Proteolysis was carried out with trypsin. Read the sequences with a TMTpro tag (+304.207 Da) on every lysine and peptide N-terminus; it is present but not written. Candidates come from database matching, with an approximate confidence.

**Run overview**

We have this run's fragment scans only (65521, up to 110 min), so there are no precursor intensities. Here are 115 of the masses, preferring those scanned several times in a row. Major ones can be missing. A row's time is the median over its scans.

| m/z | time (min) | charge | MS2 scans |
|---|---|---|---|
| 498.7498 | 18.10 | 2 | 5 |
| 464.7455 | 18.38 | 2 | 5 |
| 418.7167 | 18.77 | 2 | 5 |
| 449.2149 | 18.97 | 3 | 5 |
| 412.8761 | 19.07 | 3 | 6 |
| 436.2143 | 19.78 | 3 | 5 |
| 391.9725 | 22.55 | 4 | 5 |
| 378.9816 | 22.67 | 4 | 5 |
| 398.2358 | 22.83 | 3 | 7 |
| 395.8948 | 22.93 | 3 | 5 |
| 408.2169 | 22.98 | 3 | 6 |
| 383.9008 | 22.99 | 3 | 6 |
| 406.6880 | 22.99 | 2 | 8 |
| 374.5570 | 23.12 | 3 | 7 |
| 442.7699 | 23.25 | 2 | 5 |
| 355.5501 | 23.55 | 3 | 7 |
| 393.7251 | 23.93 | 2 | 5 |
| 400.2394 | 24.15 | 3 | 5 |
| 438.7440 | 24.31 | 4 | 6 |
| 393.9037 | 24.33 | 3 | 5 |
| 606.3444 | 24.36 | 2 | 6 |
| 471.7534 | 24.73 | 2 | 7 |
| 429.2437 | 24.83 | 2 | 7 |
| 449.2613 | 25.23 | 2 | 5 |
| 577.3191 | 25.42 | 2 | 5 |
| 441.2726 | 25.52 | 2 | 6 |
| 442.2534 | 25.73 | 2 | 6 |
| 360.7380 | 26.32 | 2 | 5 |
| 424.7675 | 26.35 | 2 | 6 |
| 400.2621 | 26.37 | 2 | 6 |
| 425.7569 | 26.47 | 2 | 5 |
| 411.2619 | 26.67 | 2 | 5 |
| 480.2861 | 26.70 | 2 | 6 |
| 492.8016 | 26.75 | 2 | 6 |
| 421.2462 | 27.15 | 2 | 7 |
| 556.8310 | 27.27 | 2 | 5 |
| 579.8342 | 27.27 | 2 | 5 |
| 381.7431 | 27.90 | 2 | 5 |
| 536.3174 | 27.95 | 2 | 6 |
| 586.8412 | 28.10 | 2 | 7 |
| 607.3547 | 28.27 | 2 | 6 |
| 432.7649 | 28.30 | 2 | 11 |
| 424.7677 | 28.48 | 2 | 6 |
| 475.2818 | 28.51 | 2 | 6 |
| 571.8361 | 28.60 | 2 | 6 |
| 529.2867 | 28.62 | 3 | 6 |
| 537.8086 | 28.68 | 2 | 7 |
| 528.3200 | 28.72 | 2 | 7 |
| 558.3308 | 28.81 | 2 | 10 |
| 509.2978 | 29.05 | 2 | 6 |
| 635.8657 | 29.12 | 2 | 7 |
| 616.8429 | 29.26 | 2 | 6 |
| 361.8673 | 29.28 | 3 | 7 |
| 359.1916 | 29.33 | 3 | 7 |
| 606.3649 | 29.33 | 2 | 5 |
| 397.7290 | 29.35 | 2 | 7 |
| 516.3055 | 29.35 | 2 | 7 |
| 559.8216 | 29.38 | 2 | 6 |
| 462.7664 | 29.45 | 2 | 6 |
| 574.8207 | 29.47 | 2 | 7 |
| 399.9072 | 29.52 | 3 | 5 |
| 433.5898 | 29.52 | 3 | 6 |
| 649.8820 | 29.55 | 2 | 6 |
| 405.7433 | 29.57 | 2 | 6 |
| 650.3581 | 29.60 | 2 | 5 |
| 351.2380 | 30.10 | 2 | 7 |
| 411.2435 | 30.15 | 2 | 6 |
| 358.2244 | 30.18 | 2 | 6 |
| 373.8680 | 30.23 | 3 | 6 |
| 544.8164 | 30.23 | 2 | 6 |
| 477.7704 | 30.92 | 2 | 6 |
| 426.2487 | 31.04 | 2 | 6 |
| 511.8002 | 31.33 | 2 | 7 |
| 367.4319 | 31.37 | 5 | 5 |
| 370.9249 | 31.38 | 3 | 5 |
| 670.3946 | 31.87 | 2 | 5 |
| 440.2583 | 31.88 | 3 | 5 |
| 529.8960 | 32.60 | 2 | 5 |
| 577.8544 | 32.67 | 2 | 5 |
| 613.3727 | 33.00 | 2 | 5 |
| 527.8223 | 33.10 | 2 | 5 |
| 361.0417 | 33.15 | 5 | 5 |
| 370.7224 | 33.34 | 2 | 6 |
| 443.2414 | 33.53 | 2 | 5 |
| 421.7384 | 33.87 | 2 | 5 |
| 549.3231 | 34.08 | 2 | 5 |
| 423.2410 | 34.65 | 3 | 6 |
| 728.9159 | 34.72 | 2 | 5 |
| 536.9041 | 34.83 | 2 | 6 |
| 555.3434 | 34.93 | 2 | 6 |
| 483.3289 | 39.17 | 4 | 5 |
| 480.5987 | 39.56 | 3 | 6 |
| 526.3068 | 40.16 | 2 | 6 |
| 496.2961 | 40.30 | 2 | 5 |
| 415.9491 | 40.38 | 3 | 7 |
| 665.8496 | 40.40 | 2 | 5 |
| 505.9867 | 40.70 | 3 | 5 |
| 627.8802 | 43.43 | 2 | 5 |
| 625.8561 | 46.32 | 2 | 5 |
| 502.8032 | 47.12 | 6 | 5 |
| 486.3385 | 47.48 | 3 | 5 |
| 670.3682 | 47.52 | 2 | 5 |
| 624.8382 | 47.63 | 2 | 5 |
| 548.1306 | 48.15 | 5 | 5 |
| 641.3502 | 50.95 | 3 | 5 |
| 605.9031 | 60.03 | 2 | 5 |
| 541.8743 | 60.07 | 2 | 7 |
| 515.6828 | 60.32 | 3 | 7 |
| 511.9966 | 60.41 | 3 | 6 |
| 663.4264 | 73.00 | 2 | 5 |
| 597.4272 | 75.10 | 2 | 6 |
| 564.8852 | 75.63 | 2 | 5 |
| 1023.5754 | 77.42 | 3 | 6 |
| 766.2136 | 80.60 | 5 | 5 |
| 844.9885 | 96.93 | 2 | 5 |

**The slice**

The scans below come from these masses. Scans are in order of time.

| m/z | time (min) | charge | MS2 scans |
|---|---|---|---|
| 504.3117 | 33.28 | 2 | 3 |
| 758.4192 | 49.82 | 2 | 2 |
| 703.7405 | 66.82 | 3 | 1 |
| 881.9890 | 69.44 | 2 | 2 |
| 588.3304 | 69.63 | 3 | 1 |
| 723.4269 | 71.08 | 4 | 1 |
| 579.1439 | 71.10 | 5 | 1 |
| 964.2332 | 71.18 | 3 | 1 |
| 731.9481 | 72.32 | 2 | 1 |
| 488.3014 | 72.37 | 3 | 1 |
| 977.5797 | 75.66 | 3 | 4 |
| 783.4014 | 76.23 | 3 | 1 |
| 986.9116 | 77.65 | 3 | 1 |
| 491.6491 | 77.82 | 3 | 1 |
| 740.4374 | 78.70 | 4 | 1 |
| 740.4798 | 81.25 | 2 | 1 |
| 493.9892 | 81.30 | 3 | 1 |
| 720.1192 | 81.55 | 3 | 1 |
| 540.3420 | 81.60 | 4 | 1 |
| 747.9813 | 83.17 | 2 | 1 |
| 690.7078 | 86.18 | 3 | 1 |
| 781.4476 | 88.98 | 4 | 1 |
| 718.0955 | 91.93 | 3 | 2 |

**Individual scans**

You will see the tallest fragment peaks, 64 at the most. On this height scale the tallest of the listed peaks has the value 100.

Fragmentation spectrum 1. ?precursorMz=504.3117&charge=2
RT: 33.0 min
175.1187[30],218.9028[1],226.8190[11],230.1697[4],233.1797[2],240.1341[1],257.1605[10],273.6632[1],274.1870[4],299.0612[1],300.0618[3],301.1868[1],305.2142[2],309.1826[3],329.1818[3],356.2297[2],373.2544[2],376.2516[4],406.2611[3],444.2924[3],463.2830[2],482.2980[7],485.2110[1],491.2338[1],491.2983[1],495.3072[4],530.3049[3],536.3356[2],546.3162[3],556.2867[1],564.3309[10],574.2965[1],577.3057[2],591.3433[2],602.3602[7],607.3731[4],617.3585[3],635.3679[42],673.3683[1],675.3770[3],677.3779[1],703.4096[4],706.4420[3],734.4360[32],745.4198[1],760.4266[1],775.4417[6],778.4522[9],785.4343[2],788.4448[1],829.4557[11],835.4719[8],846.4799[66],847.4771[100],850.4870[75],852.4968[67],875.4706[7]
Interpretation: TGTAVVR (99%)
Peak annotations: 175.1187: y1 +R, 274.1870: y2 +V, 373.2544: y3 +V, 444.2924: y4 +A, 602.3602: y6 +GT, 406.2611: b1 +T, 463.2830: b2 +G, 564.3309: b3 +T, 635.3679: b4 +A, 734.4360: b5 +V, 257.1605: y2-NH3, 356.2297: y3-NH3, 546.3162: b3-H2O, 617.3585: b4-H2O, 536.3356: a3, 607.3731: a4, 706.4420: a5, 495.3072: p-H2O++, 329.1818: internal-GTAV, 305.2142: intact tag

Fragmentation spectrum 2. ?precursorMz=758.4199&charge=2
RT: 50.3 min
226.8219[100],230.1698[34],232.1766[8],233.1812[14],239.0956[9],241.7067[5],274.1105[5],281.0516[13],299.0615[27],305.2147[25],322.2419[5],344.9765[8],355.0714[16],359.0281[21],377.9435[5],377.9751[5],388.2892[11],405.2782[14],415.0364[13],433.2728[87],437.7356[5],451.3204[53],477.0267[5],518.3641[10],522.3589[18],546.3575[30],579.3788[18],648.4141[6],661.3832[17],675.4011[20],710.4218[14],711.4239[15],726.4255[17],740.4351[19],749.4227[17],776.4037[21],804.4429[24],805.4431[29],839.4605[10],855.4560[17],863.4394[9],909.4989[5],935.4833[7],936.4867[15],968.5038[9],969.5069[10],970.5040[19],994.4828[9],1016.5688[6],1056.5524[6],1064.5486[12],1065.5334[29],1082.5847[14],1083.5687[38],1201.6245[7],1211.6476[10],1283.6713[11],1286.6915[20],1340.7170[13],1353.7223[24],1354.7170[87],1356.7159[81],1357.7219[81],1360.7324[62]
Interpretation: QIN(+0.98)DSMAK (99%)
Peak annotations: 451.3204: y1 +K, 522.3589: y2 +A, 740.4351: y4 +SM, 855.4560: y5 +D, 1083.5687: y7 +IN(+0.98), 433.2728: b1 +Q, 546.3575: b2 +I, 661.3832: b3 +N(+0.98), 776.4037: b4 +D, 863.4394: b5 +S, 994.4828: b6 +M, 405.2782: a1, 518.3641: a2, 305.2147: intact tag

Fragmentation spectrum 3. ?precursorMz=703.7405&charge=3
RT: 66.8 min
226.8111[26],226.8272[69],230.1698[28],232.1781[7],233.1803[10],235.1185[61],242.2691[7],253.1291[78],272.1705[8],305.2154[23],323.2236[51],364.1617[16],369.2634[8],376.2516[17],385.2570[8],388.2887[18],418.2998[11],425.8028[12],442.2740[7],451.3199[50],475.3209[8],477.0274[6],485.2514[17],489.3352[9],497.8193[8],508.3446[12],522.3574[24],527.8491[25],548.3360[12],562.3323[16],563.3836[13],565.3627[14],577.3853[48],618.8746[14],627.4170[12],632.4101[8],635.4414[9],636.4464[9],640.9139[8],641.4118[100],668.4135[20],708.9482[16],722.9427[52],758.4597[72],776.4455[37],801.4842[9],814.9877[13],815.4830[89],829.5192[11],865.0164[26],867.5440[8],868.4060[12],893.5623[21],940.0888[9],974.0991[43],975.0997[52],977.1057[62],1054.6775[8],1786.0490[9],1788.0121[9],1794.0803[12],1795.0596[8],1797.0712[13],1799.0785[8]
Interpretation: KLFGVQYANVQPH (99%)
Peak annotations: 253.1291: y2 +PH, 369.2634: b1++ +K, 425.8028: b2++ +L, 527.8491: b4++ +FG, 577.3853: b5++ +V, 641.4118: b6++ +Q, 722.9427: b7++ +Y, 758.4597: b8++ +A, 815.4830: b9++ +N, 865.0164: b10++ +V, 235.1185: y2-H2O, 364.1617: y3-NH3, 632.4101: b6-H2O++, 305.2154: intact tag

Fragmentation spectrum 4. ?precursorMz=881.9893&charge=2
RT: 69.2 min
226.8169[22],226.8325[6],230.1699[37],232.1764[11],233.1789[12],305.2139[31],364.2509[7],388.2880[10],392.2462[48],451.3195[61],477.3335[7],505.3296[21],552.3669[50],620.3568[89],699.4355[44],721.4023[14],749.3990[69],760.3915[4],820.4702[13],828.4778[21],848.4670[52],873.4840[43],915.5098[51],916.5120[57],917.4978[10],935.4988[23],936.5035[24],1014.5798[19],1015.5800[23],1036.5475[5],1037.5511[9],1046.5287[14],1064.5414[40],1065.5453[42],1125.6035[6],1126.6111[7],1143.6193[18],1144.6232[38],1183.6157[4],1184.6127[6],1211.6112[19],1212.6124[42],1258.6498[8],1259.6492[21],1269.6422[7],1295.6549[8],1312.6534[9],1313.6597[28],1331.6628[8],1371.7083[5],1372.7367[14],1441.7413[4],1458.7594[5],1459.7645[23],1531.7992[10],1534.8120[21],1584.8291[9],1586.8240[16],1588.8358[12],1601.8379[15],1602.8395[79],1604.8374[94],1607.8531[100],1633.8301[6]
Interpretation: SLDEVSEFTK (99%)
Peak annotations: 451.3195: y1 +K, 552.3669: y2 +T, 699.4355: y3 +F, 828.4778: y4 +E, 915.5098: y5 +S, 1014.5798: y6 +V, 1143.6193: y7 +E, 1258.6498: y8 +D, 392.2462: b1 +S, 505.3296: b2 +L, 620.3568: b3 +D, 749.3990: b4 +E, 848.4670: b5 +V, 935.4988: b6 +S, 1064.5414: b7 +E, 1211.6112: b8 +F, 1312.6534: b9 +T, 1125.6035: y7-H2O, 1046.5287: b7-H2O, 364.2509: a1, 477.3335: a2, 721.4023: a4, 820.4702: a5, 1036.5475: a7, 1183.6157: a8, 305.2139: intact tag, 916.5120: y5 13C, 936.5035: b6 13C, 1015.5800: y6 13C, 1065.5453: b7 13C, 1126.6111: y7-H2O 13C, 1184.6127: a8 13C

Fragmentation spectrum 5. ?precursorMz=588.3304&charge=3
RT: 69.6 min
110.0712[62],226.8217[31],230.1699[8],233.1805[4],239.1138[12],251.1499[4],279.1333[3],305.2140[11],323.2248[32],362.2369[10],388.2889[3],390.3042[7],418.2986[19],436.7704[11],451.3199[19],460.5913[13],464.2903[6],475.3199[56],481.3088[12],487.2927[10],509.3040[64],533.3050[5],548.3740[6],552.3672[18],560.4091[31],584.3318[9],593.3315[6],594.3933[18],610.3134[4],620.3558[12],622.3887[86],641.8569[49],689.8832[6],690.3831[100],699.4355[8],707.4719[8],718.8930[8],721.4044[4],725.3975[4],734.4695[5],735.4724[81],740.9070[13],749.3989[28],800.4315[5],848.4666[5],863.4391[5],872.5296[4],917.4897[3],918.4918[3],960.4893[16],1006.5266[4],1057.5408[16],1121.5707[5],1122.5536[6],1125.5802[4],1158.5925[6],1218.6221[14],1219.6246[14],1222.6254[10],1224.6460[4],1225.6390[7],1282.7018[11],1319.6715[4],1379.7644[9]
The same neutral mass as scan 4, at another charge and at about the same time. Recurring here: scan 4's b3, b4, b5, y1, y2 and y3.
Interpretation: SLDEVSEFTK (90%)
Peak annotations: 451.3199: y1 +K, 552.3672: y2 +T, 699.4355: y3 +F, 620.3558: b3 +SLD, 749.3989: b4 +E, 848.4666: b5 +V, 917.4897: b6-H2O, 721.4044: a4, 305.2140: intact tag

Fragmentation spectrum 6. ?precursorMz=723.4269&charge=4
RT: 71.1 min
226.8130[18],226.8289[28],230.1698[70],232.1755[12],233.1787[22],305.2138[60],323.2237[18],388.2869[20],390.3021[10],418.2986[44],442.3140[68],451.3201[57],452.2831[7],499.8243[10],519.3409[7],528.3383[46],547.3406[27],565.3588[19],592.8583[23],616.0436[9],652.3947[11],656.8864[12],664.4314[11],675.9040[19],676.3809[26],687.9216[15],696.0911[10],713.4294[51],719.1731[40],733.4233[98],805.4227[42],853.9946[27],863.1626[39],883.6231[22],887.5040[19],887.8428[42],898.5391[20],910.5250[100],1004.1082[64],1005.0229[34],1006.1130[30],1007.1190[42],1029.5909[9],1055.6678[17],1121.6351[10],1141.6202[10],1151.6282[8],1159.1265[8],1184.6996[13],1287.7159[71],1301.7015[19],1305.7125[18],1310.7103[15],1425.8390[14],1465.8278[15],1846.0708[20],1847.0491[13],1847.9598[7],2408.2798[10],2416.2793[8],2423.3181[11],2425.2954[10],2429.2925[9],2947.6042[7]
Interpretation: LEEEIKDLQEGDKK (99%)
Peak annotations: 451.3201: y1 +K, 883.6231: y2 +K, 442.3140: y2++, 499.8243: y3++ +D, 1055.6678: y4 +G, 528.3383: y4++, 1184.6996: y5 +E, 592.8583: y5++, 656.8864: y6++ +Q, 1425.8390: y7 +L, 713.4294: y7++, 696.0911: y10+++ +IKD, 418.2986: b1 +L, 547.3406: b2 +E, 676.3809: b3 +E, 805.4227: b4 +E, 675.9040: b6++ +IK, 1465.8278: b7 +D, 733.4233: b7++, 853.9946: b9++ +LQ, 2423.3181: b13-NH3, 390.3021: a1, 519.3409: a2, 719.1731: p-NH3++++, 305.2138: intact tag

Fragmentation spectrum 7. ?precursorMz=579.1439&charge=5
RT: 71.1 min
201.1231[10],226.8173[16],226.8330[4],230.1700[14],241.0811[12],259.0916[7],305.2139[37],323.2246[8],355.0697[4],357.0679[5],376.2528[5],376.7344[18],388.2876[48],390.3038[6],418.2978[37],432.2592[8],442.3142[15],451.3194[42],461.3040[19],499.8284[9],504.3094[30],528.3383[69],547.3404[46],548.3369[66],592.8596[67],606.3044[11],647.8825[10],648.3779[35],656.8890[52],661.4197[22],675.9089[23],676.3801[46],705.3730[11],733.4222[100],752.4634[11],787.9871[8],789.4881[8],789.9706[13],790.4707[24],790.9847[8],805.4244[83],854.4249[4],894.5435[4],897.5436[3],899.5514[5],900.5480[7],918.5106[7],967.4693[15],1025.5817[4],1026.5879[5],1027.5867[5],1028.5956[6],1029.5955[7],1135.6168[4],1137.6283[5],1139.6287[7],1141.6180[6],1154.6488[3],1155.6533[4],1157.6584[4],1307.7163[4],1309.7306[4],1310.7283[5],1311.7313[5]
Interpretation: LEEEIKDLQEGDKK with an M+1 precursor (99%)
Peak annotations: 451.3194: y1 +K, 442.3142: y2++ +K, 499.8284: y3++ +D, 528.3383: y4++ +G, 592.8596: y5++ +E, 656.8890: y6++ +Q, 418.2978: b1 +L, 547.3404: b2 +E, 676.3801: b3 +E, 805.4244: b4 +E, 918.5106: b5 +I, 675.9089: b6++ +K, 733.4222: b7++ +D, 789.9706: b8++ +L, 647.8825: y6-H2O++, 390.3038: a1, 241.0811: internal-EE-H2O, 259.0916: internal-EE, 548.3369: internal-KD, 661.4197: internal-IKD, 305.2139: intact tag, 790.4707: b8++ 13C

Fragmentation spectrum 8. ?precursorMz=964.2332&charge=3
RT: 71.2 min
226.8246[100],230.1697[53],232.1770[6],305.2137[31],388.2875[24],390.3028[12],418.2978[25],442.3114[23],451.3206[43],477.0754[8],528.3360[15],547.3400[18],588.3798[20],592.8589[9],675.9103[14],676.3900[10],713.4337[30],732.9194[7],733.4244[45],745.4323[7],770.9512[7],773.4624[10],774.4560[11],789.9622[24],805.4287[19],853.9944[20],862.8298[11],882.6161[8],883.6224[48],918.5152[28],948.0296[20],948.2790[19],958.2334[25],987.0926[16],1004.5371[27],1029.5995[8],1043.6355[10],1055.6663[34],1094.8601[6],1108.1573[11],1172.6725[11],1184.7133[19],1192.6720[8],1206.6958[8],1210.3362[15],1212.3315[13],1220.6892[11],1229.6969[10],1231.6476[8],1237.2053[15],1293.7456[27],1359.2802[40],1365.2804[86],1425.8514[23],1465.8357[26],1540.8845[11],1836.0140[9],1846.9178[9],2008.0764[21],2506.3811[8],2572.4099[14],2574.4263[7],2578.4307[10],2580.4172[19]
The same neutral mass as scan 6, at another charge and at about the same time. Shared peaks include scan 6's y2, y2++, y4, y4++, y5, y5++, y7 and y7++.
Interpretation: LEEEIKDLQEGDKK (99%)
Peak annotations: 451.3206: y1 +K, 883.6224: y2 +K, 442.3114: y2++, 1055.6663: y4 +GD, 528.3360: y4++, 1184.7133: y5 +E, 592.8589: y5++, 1425.8514: y7 +LQ, 713.4337: y7++, 1540.8845: y8 +D, 770.9512: y8++, 987.0926: y9++ +K, 1043.6355: y10++ +I, 1108.1573: y11++ +E, 1172.6725: y12++ +E, 1237.2053: y13++ +E, 418.2978: b1 +L, 547.3400: b2 +E, 676.3900: b3 +E, 805.4287: b4 +E, 918.5152: b5 +I, 675.9103: b6++ +K, 1465.8357: b7 +D, 733.4244: b7++, 789.9622: b8++ +L, 853.9944: b9++ +Q, 1836.0140: b10 +E, 2008.0764: b12 +GD, 1004.5371: b12++, 1220.6892: b13++ +K, 390.3028: a1, 958.2334: p-H2O+++, 305.2137: intact tag

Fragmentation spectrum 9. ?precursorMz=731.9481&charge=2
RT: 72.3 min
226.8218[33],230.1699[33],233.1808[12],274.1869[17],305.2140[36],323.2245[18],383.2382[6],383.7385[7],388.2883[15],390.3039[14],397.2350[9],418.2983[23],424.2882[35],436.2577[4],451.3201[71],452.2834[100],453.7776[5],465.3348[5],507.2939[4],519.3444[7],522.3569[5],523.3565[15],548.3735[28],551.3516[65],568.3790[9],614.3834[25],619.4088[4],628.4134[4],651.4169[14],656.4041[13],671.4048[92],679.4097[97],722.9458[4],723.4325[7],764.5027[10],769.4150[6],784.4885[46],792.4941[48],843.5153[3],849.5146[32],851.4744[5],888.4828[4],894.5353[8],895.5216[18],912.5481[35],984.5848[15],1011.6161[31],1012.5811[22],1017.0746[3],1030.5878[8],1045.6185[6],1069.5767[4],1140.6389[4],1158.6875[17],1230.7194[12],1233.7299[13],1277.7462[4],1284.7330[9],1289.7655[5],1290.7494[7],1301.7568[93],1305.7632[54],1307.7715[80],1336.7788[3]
Interpretation: FVQLGYK (99%)
Peak annotations: 451.3201: y1 +K, 614.3834: y2 +Y, 671.4048: y3 +G, 784.4885: y4 +L, 912.5481: y5 +Q, 1011.6161: y6 +V, 452.2834: b1 +F, 551.3516: b2 +V, 679.4097: b3 +Q, 792.4941: b4 +L, 849.5146: b5 +G, 1012.5811: b6 +Y, 895.5216: y5-NH3, 424.2882: a1, 523.3565: a2, 651.4169: a3, 764.5027: a4, 984.5848: a6, 722.9458: p-H2O++, 723.4325: p-NH3++, 305.2140: intact tag

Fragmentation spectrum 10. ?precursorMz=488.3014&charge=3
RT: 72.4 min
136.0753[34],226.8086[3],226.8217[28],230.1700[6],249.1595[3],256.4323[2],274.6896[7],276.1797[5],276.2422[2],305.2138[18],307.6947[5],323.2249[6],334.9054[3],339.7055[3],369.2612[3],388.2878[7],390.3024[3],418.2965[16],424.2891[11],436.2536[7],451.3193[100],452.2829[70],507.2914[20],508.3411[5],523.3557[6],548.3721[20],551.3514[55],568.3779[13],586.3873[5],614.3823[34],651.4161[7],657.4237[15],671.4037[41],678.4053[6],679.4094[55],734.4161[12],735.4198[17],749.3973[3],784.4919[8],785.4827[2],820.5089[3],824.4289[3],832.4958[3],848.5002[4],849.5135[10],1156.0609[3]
The same neutral mass as scan 9, in a different charge state and at about the same time. The peaks in common include that scan's b1, b2, b3, b5, y1, y2, y3 and y4.
Interpretation: FVQLGYK (99%)
Peak annotations: 451.3193: y1 +K, 614.3823: y2 +Y, 307.6947: y2++, 671.4037: y3 +G, 784.4919: y4 +L, 452.2829: b1 +F, 551.3514: b2 +V, 679.4094: b3 +Q, 849.5135: b5 +LG, 424.2891: a1, 523.3557: a2, 651.4161: a3, 136.0753: Y immonium, 305.2138: intact tag

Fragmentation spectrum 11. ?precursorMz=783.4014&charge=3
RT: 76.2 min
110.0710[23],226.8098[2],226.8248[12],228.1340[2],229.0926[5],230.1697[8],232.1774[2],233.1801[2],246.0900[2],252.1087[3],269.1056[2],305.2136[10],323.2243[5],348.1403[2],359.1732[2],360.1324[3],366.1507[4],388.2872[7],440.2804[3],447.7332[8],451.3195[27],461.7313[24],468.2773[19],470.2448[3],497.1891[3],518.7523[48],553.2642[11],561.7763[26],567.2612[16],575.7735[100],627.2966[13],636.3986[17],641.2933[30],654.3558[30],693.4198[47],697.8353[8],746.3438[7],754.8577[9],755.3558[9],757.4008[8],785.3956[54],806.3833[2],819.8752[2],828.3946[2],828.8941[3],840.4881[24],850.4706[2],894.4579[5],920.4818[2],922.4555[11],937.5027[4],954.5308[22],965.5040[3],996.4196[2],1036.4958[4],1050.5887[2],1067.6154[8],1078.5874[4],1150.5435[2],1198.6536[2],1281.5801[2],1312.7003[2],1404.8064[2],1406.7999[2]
Interpretation: YWMHNNMLNFGGQK (99%)
Peak annotations: 451.3195: y1 +K, 636.3986: y3 +GQ, 693.4198: y4 +G, 840.4881: y5 +F, 954.5308: y6 +N, 1067.6154: y7 +L, 1198.6536: y8 +M, 1312.7003: y9 +N, 468.2773: b1 +Y, 654.3558: b2 +W, 785.3956: b3 +M, 922.4555: b4 +H, 461.7313: b4++, 1036.4958: b5 +N, 518.7523: b5++, 1150.5435: b6 +N, 575.7735: b6++, 1281.5801: b7 +M, 641.2933: b7++, 697.8353: b8++ +L, 754.8577: b9++ +N, 828.3946: b10++ +F, 937.5027: y6-NH3, 1050.5887: y7-NH3, 567.2612: b6-NH3++, 746.3438: b9-NH3++, 819.8752: b10-NH3++, 440.2804: a1, 757.4008: a3, 894.4579: a4, 228.1340: internal-LN, 229.0926: internal-NN, 246.0900: internal-NM, 252.1087: internal-HN, 269.1056: internal-MH, 359.1732: internal-NML, 360.1324: internal-NNM, 366.1507: internal-HNN, 497.1891: internal-MHNN, 110.0710: H immonium, 305.2136: intact tag, 755.3558: b9++ 13C, 828.8941: b10++ 13C

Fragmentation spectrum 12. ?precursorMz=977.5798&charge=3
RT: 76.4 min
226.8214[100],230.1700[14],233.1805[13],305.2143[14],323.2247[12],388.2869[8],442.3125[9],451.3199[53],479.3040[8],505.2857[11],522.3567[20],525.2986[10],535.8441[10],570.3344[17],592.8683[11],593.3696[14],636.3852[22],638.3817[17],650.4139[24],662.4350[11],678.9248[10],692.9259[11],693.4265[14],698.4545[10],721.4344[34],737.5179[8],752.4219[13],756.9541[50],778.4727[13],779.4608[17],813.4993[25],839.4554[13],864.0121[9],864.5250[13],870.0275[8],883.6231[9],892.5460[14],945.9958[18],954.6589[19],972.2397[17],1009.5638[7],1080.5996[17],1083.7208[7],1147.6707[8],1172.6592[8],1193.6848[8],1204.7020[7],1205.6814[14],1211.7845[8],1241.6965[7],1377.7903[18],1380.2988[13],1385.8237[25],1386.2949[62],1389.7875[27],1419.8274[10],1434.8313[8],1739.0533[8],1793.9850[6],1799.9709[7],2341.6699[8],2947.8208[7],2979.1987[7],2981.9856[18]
Interpretation: KGYINSLGALTGGQALQQAK (99%)
Peak annotations: 451.3199: y1 +K, 522.3567: y2 +A, 650.4139: y3 +Q, 778.4727: y4 +Q, 1147.6707: y8, 1204.7020: y9 +G, 737.5179: b1 +K, 479.3040: b3++ +GY, 535.8441: b4++ +I, 592.8683: b5++ +N, 636.3852: b6++ +S, 692.9259: b7++ +L, 721.4344: b8++ +G, 756.9541: b9++ +A, 813.4993: b10++ +L, 864.0121: b11++ +T, 305.2143: intact tag, 593.3696: b5++ 13C, 693.4265: b7++ 13C

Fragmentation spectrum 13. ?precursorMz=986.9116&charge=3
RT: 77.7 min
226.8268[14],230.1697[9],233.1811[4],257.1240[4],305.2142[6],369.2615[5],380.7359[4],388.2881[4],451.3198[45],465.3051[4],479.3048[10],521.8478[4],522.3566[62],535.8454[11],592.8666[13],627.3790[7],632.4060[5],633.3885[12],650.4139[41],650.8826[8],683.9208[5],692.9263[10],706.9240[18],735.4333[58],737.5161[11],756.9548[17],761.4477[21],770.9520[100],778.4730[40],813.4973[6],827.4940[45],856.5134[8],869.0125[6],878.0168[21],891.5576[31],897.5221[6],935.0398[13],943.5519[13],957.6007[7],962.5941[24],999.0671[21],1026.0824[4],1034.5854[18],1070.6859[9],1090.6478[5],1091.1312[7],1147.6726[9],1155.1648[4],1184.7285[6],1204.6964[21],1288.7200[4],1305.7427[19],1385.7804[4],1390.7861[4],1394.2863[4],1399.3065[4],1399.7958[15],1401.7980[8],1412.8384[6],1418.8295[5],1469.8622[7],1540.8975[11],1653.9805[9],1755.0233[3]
Compared with scan 12, this peptide measures about 28.00 Da heavier. Recurring here: scan 12's b4++, b5++, y1, y2, y3, y4, y8 and y9. Moved by the same mass, divided by the ion's charge: that scan's b7++ to 706.9240, b8++ to 735.4333, b9++ to 770.9520, b10++ to 827.4940, b11++ to 878.0168.
Interpretation: KGYINS(+27.99)LGALTGGQALQQAK (90%)
Peak annotations: 451.3198: y1 +K, 522.3566: y2 +A, 650.4139: y3 +Q, 778.4730: y4 +Q, 891.5576: y5 +L, 962.5941: y6 +A, 1090.6478: y7 +Q, 1147.6726: y8 +G, 1204.6964: y9 +G, 1305.7427: y10 +T, 1418.8295: y11 +L, 737.5161: b1 +K, 369.2615: b1++, 957.6007: b3 +GY, 479.3048: b3++, 1070.6859: b4 +I, 535.8454: b4++, 1184.7285: b5 +N, 592.8666: b5++, 1412.8384: b7 +S(+27.99)L, 706.9240: b7++, 1469.8622: b8 +G, 735.4333: b8++, 1540.8975: b9 +A, 770.9520: b9++, 1653.9805: b10 +L, 827.4940: b10++, 1755.0233: b11 +T, 878.0168: b11++, 935.0398: b13++ +GG, 999.0671: b14++ +Q, 1034.5854: b15++ +A, 1091.1312: b16++ +L, 1155.1648: b17++ +Q, 632.4060: y3-H2O, 633.3885: y3-NH3, 761.4477: y4-NH3, 1288.7200: y10-NH3, 1401.7980: y11-NH3, 869.0125: b11-H2O++, 897.5221: b12-H2O++, 1026.0824: b15-NH3++, 257.1240: internal-QQ, 305.2142: intact tag

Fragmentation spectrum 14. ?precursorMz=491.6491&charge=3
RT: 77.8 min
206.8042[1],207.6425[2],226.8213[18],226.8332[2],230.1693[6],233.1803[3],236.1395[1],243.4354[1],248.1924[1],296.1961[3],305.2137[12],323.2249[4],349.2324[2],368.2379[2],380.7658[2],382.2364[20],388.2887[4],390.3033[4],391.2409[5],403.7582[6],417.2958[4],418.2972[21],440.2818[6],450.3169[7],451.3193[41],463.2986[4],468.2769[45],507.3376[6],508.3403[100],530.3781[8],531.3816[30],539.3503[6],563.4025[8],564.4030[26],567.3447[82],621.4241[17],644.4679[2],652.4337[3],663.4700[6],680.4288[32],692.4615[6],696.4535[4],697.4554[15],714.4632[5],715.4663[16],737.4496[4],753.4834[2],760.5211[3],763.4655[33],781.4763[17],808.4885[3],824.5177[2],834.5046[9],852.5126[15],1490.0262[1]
Interpretation: YVLTALGK (99%)
Peak annotations: 451.3193: y1 +K, 508.3403: y2 +G, 621.4241: y3 +L, 692.4615: y4 +A, 468.2769: b1 +Y, 567.3447: b2 +V, 680.4288: b3 +L, 781.4763: b4 +T, 852.5126: b5 +A, 763.4655: b4-H2O, 834.5046: b5-H2O, 440.2818: a1, 539.3503: a2, 652.4337: a3, 753.4834: a4, 824.5177: a5, 305.2137: intact tag

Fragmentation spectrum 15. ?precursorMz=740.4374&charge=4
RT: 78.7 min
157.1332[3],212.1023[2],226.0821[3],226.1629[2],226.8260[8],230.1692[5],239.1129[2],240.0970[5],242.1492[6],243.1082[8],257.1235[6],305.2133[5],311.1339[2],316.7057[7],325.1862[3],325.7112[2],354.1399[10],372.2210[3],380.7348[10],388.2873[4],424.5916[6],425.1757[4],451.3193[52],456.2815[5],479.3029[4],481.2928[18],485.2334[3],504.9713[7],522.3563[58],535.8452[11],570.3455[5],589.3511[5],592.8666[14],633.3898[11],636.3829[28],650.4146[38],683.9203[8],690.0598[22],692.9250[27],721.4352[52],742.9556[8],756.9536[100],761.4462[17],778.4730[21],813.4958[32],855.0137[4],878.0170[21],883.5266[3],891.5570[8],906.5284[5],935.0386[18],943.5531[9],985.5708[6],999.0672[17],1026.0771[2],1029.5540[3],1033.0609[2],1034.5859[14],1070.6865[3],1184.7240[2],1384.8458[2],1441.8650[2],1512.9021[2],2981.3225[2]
Same neutral mass as scan 13, at another charge. A modification may sit on another residue here, which would move the fragments between the two sites. The peaks in common include that scan's b13++, b14++, b15++, y1, y2, y3, y4 and y5.
Interpretation: KGYINSLGALT(+27.99)GGQALQQAK (90%)
Peak annotations: 451.3193: y1 +K, 226.1629: y1++, 522.3563: y2 +A, 650.4146: y3 +Q, 325.7112: y3++, 778.4730: y4 +Q, 891.5570: y5 +L, 479.3029: b3++ +KGY, 1070.6865: b4 +I, 535.8452: b4++, 1184.7240: b5 +N, 592.8666: b5++, 636.3829: b6++ +S, 1384.8458: b7 +L, 692.9250: b7++, 1441.8650: b8 +G, 721.4352: b8++, 1512.9021: b9 +A, 756.9536: b9++, 813.4958: b10++ +L, 878.0170: b11++ +T(+27.99), 906.5284: b12++ +G, 935.0386: b13++ +G, 999.0672: b14++ +Q, 1034.5859: b15++ +A, 633.3898: y3-NH3, 761.4462: y4-NH3, 683.9203: b7-H2O++, 1026.0771: b15-NH3++, 242.1492: internal-LQ, 243.1082: internal-GGQ, 257.1235: internal-QQ, 305.2133: intact tag

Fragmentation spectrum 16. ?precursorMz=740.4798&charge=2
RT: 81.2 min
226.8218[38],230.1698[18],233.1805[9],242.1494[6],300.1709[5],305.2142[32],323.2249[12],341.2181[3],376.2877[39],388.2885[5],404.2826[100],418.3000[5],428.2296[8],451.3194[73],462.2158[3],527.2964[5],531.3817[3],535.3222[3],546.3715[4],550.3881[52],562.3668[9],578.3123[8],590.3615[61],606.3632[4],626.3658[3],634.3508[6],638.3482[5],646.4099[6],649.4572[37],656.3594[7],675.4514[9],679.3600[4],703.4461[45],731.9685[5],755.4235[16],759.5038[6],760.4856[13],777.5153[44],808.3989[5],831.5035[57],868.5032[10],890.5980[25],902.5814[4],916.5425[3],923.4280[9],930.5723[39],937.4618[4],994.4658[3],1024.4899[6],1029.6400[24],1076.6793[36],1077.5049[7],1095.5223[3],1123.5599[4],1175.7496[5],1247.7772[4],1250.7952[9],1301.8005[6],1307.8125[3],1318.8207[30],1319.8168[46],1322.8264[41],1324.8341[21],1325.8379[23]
Interpretation: VWIQVVK (99%)
Peak annotations: 451.3194: y1 +K, 550.3881: y2 +V, 649.4572: y3 +V, 777.5153: y4 +Q, 890.5980: y5 +I, 1076.6793: y6 +W, 404.2826: b1 +V, 590.3615: b2 +W, 703.4461: b3 +I, 831.5035: b4 +Q, 930.5723: b5 +V, 1029.6400: b6 +V, 759.5038: y4-H2O, 760.4856: y4-NH3, 376.2877: a1, 562.3668: a2, 675.4514: a3, 902.5814: a5, 731.9685: p-NH3++, 242.1494: internal-IQ, 300.1709: internal-WI, 341.2181: internal-IQV, 428.2296: internal-WIQ, 527.2964: internal-WIQV, 305.2142: intact tag

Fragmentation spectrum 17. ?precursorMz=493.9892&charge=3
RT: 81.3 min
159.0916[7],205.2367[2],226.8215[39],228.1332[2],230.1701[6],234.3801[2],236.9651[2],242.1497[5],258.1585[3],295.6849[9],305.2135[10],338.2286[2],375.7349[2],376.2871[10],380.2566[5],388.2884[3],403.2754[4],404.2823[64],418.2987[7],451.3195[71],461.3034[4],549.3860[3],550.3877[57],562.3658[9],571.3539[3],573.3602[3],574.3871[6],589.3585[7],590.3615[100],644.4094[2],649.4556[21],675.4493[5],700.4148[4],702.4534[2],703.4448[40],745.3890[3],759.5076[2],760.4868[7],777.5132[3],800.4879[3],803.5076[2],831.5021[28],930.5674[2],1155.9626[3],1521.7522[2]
Same neutral mass as scan 16, at another charge and at about the same time. The peaks in common include that scan's b2, b3, b4, b5, y1, y2, y3 and y4.
Interpretation: VWIQVVK (99%)
Peak annotations: 451.3195: y1 +K, 550.3877: y2 +V, 649.4556: y3 +V, 777.5132: y4 +Q, 404.2823: b1 +V, 590.3615: b2 +W, 703.4448: b3 +I, 831.5021: b4 +Q, 930.5674: b5 +V, 759.5076: y4-H2O, 760.4868: y4-NH3, 376.2871: a1, 562.3658: a2, 675.4493: a3, 803.5076: a4, 228.1332: internal-QV, 242.1497: internal-IQ, 159.0916: W immonium, 305.2135: intact tag

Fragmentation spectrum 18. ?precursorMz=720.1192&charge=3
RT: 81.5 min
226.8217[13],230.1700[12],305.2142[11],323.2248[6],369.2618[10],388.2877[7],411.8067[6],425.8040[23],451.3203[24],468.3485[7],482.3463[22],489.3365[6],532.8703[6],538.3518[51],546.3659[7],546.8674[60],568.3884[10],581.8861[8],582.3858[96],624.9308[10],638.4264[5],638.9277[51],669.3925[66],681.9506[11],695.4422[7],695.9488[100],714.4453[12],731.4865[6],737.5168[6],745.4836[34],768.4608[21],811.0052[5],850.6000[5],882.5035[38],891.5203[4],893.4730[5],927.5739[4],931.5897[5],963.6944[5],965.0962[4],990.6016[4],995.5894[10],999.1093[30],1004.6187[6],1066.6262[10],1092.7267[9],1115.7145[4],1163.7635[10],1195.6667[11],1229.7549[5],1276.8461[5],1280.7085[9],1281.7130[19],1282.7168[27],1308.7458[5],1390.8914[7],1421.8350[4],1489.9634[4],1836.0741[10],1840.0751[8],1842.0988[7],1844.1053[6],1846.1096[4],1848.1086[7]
Interpretation: KLIEAINVMSK (99%)
Peak annotations: 451.3203: y1 +K, 538.3518: y2 +S, 669.3925: y3 +M, 768.4608: y4 +V, 882.5035: y5 +N, 995.5894: y6 +I, 1066.6262: y7 +A, 1195.6667: y8 +E, 1308.7458: y9 +I, 1421.8350: y10 +L, 737.5168: b1 +K, 369.2618: b1++, 850.6000: b2 +L, 425.8040: b2++, 482.3463: b3++ +I, 1092.7267: b4 +E, 546.8674: b4++, 1163.7635: b5 +A, 582.3858: b5++, 1276.8461: b6 +I, 638.9277: b6++, 1390.8914: b7 +N, 695.9488: b7++, 1489.9634: b8 +V, 745.4836: b8++, 811.0052: b9++ +M, 714.4453: p-NH3+++, 305.2142: intact tag

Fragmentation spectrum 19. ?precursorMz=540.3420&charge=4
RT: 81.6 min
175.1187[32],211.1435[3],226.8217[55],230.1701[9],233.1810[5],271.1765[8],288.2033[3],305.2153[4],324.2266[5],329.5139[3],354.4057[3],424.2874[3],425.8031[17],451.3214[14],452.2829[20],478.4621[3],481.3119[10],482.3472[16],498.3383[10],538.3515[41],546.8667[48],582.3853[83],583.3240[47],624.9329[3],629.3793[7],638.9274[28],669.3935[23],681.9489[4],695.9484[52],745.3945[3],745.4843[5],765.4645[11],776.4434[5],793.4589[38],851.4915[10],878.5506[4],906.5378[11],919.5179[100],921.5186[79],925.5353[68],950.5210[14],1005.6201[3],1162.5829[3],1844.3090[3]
Same neutral mass as scan 18, in a different charge state and at about the same time. Shared peaks include scan 18's b4++, b5++, b6++, b7++, b8++, y1, y2 and y3.
Interpretation: KLIEAINVMSK (99%)
Peak annotations: 451.3214: y1 +K, 538.3515: y2 +S, 669.3935: y3 +M, 425.8031: b2++ +KL, 482.3472: b3++ +I, 546.8667: b4++ +E, 582.3853: b5++ +A, 638.9274: b6++ +I, 695.9484: b7++ +N, 745.4843: b8++ +V, 305.2153: intact tag

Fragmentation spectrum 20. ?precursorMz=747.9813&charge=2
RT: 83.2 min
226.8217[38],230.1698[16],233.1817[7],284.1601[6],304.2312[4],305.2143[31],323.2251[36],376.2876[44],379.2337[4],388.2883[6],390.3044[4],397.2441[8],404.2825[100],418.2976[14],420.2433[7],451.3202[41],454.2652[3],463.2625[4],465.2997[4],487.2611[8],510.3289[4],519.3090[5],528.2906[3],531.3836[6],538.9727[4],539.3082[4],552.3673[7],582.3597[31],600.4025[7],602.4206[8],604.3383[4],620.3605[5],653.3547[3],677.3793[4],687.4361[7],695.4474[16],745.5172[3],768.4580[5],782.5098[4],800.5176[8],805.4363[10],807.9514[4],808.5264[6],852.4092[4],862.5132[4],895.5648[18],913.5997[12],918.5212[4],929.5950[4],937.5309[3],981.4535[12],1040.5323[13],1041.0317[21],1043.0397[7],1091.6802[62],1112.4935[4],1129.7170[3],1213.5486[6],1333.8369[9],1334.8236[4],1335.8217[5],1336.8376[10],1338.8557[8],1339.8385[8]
Interpretation: VPVSLIMK (99%)
Peak annotations: 451.3202: y1 +K, 582.3597: y2 +M, 695.4474: y3 +I, 808.5264: y4 +L, 895.5648: y5 +S, 1091.6802: y7 +PV, 404.2825: b1 +V, 600.4025: b3 +PV, 687.4361: b4 +S, 800.5176: b5 +L, 913.5997: b6 +I, 782.5098: b5-H2O, 376.2876: a1, 284.1601: internal-PVS, 397.2441: internal-PVSL, 510.3289: internal-PVSLI, 305.2143: intact tag

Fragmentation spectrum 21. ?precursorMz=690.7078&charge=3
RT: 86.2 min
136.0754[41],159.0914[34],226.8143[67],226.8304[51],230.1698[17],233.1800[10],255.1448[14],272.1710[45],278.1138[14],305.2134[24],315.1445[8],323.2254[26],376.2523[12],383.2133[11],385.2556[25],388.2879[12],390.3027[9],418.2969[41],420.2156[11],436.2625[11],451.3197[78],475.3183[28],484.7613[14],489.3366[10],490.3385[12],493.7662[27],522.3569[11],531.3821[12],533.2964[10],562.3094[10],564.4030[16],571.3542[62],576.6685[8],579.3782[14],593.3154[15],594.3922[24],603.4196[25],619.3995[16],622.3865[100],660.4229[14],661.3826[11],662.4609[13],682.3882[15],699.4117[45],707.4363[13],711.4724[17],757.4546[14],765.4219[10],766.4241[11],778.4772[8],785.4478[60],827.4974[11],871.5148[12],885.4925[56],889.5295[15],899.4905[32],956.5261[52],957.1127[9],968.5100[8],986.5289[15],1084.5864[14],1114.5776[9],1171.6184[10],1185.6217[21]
Interpretation: LGFYNSQAWQSVIPR (99%)
Peak annotations: 272.1710: y2 +PR, 385.2556: y3 +I, 571.3542: y5 +SV, 699.4117: y6 +Q, 885.4925: y7 +W, 956.5261: y8 +A, 1084.5864: y9 +Q, 1171.6184: y10 +S, 418.2969: b1 +L, 475.3183: b2 +G, 622.3865: b3 +F, 785.4478: b4 +Y, 899.4905: b5 +N, 986.5289: b6 +S, 1114.5776: b7 +Q, 1185.6217: b8 +A, 255.1448: y2-NH3, 682.3882: y6-NH3, 968.5100: b6-H2O, 390.3027: a1, 594.3922: a3, 757.4546: a4, 278.1138: internal-YN, 315.1445: internal-WQ, 136.0754: Y immonium, 159.0914: W immonium, 305.2134: intact tag

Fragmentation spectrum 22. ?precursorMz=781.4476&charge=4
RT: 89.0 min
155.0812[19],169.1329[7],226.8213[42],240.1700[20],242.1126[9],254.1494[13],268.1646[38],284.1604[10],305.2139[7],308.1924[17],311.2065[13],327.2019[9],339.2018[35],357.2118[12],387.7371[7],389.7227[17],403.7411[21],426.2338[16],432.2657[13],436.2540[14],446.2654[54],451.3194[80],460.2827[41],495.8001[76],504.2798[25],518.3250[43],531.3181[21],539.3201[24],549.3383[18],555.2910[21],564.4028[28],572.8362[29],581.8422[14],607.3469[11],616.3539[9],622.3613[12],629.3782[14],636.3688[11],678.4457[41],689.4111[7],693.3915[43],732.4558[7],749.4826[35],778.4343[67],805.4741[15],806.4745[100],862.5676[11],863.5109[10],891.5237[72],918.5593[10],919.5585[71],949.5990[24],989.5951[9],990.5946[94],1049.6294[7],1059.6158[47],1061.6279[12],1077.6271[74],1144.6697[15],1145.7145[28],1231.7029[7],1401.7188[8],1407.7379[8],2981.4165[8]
Interpretation: NVPYIVATITSNSAGGQPVSLANLK (99%)
Peak annotations: 451.3194: y1 +K, 564.4028: y2 +L, 678.4457: y3 +N, 749.4826: y4 +A, 862.5676: y5 +L, 949.5990: y6 +S, 1145.7145: y8 +PV, 518.3250: b2 +NV, 778.4343: b4 +PY, 891.5237: b5 +I, 990.5946: b6 +V, 1061.6279: b7 +A, 732.4558: y4-NH3, 1144.6697: b8-H2O, 284.1604: internal-PVS, 305.2139: intact tag

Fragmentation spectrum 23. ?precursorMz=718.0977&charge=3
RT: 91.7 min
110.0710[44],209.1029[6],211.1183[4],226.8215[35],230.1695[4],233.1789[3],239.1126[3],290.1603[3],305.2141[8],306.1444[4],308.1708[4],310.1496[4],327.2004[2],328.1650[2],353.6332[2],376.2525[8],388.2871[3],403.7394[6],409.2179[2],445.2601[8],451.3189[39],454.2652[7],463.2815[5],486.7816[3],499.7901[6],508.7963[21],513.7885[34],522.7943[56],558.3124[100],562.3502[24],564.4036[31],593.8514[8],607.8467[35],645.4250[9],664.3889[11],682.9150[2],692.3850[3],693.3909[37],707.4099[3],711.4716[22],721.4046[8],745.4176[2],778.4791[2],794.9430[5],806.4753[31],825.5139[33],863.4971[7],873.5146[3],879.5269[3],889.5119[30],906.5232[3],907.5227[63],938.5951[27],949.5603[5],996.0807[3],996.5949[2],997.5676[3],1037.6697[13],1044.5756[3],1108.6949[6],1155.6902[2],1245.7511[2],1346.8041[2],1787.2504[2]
Interpretation: ASVMLTHAVLNFLK (99%)
Peak annotations: 451.3189: y1 +K, 564.4036: y2 +L, 711.4716: y3 +F, 825.5139: y4 +N, 938.5951: y5 +L, 1037.6697: y6 +V, 1108.6949: y7 +A, 1245.7511: y8 +H, 1346.8041: y9 +T, 376.2525: b1 +A, 463.2815: b2 +S, 562.3502: b3 +V, 693.3909: b4 +M, 806.4753: b5 +L, 907.5227: b6 +T, 1044.5756: b7 +H, 522.7943: b7++, 558.3124: b8++ +A, 607.8467: b9++ +V, 664.3889: b10++ +L, 721.4046: b11++ +N, 794.9430: b12++ +F, 889.5119: b6-H2O, 513.7885: b7-H2O++, 778.4791: a5, 879.5269: a6, 209.1029: internal-HA, 211.1183: internal-TH-CO, 239.1126: internal-TH, 308.1708: internal-HAV, 310.1496: internal-THA, 327.2004: internal-VLN, 409.2179: internal-THAV, 110.0710: H immonium, 305.2141: intact tag

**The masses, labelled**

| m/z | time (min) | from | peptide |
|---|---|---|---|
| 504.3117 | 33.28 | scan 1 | TGTAVVR |
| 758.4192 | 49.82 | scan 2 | QIN(+0.98)DSMAK |
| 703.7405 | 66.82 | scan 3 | KLFGVQYANVQPH |
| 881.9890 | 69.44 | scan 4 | SLDEVSEFTK |
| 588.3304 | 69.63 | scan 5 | SLDEVSEFTK |
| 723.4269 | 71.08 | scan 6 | LEEEIKDLQEGDKK |
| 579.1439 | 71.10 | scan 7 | LEEEIKDLQEGDKK with an M+1 precursor |
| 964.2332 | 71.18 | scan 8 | LEEEIKDLQEGDKK |
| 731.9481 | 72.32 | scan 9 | FVQLGYK |
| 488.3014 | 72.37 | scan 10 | FVQLGYK |
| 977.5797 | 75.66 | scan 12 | KGYINSLGALTGGQALQQAK |
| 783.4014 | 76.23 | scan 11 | YWMHNNMLNFGGQK |
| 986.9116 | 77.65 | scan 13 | KGYINS(+27.99)LGALTGGQALQQAK |
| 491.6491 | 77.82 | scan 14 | YVLTALGK |
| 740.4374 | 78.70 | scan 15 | KGYINSLGALT(+27.99)GGQALQQAK |
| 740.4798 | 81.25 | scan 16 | VWIQVVK |
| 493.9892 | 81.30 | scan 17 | VWIQVVK |
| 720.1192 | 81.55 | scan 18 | KLIEAINVMSK |
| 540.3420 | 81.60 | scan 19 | KLIEAINVMSK |
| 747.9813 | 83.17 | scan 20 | VPVSLIMK |
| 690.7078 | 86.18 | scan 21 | LGFYNSQAWQSVIPR |
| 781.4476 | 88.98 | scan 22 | NVPYIVATITSNSAGGQPVSLANLK |
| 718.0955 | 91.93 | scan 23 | ASVMLTHAVLNFLK |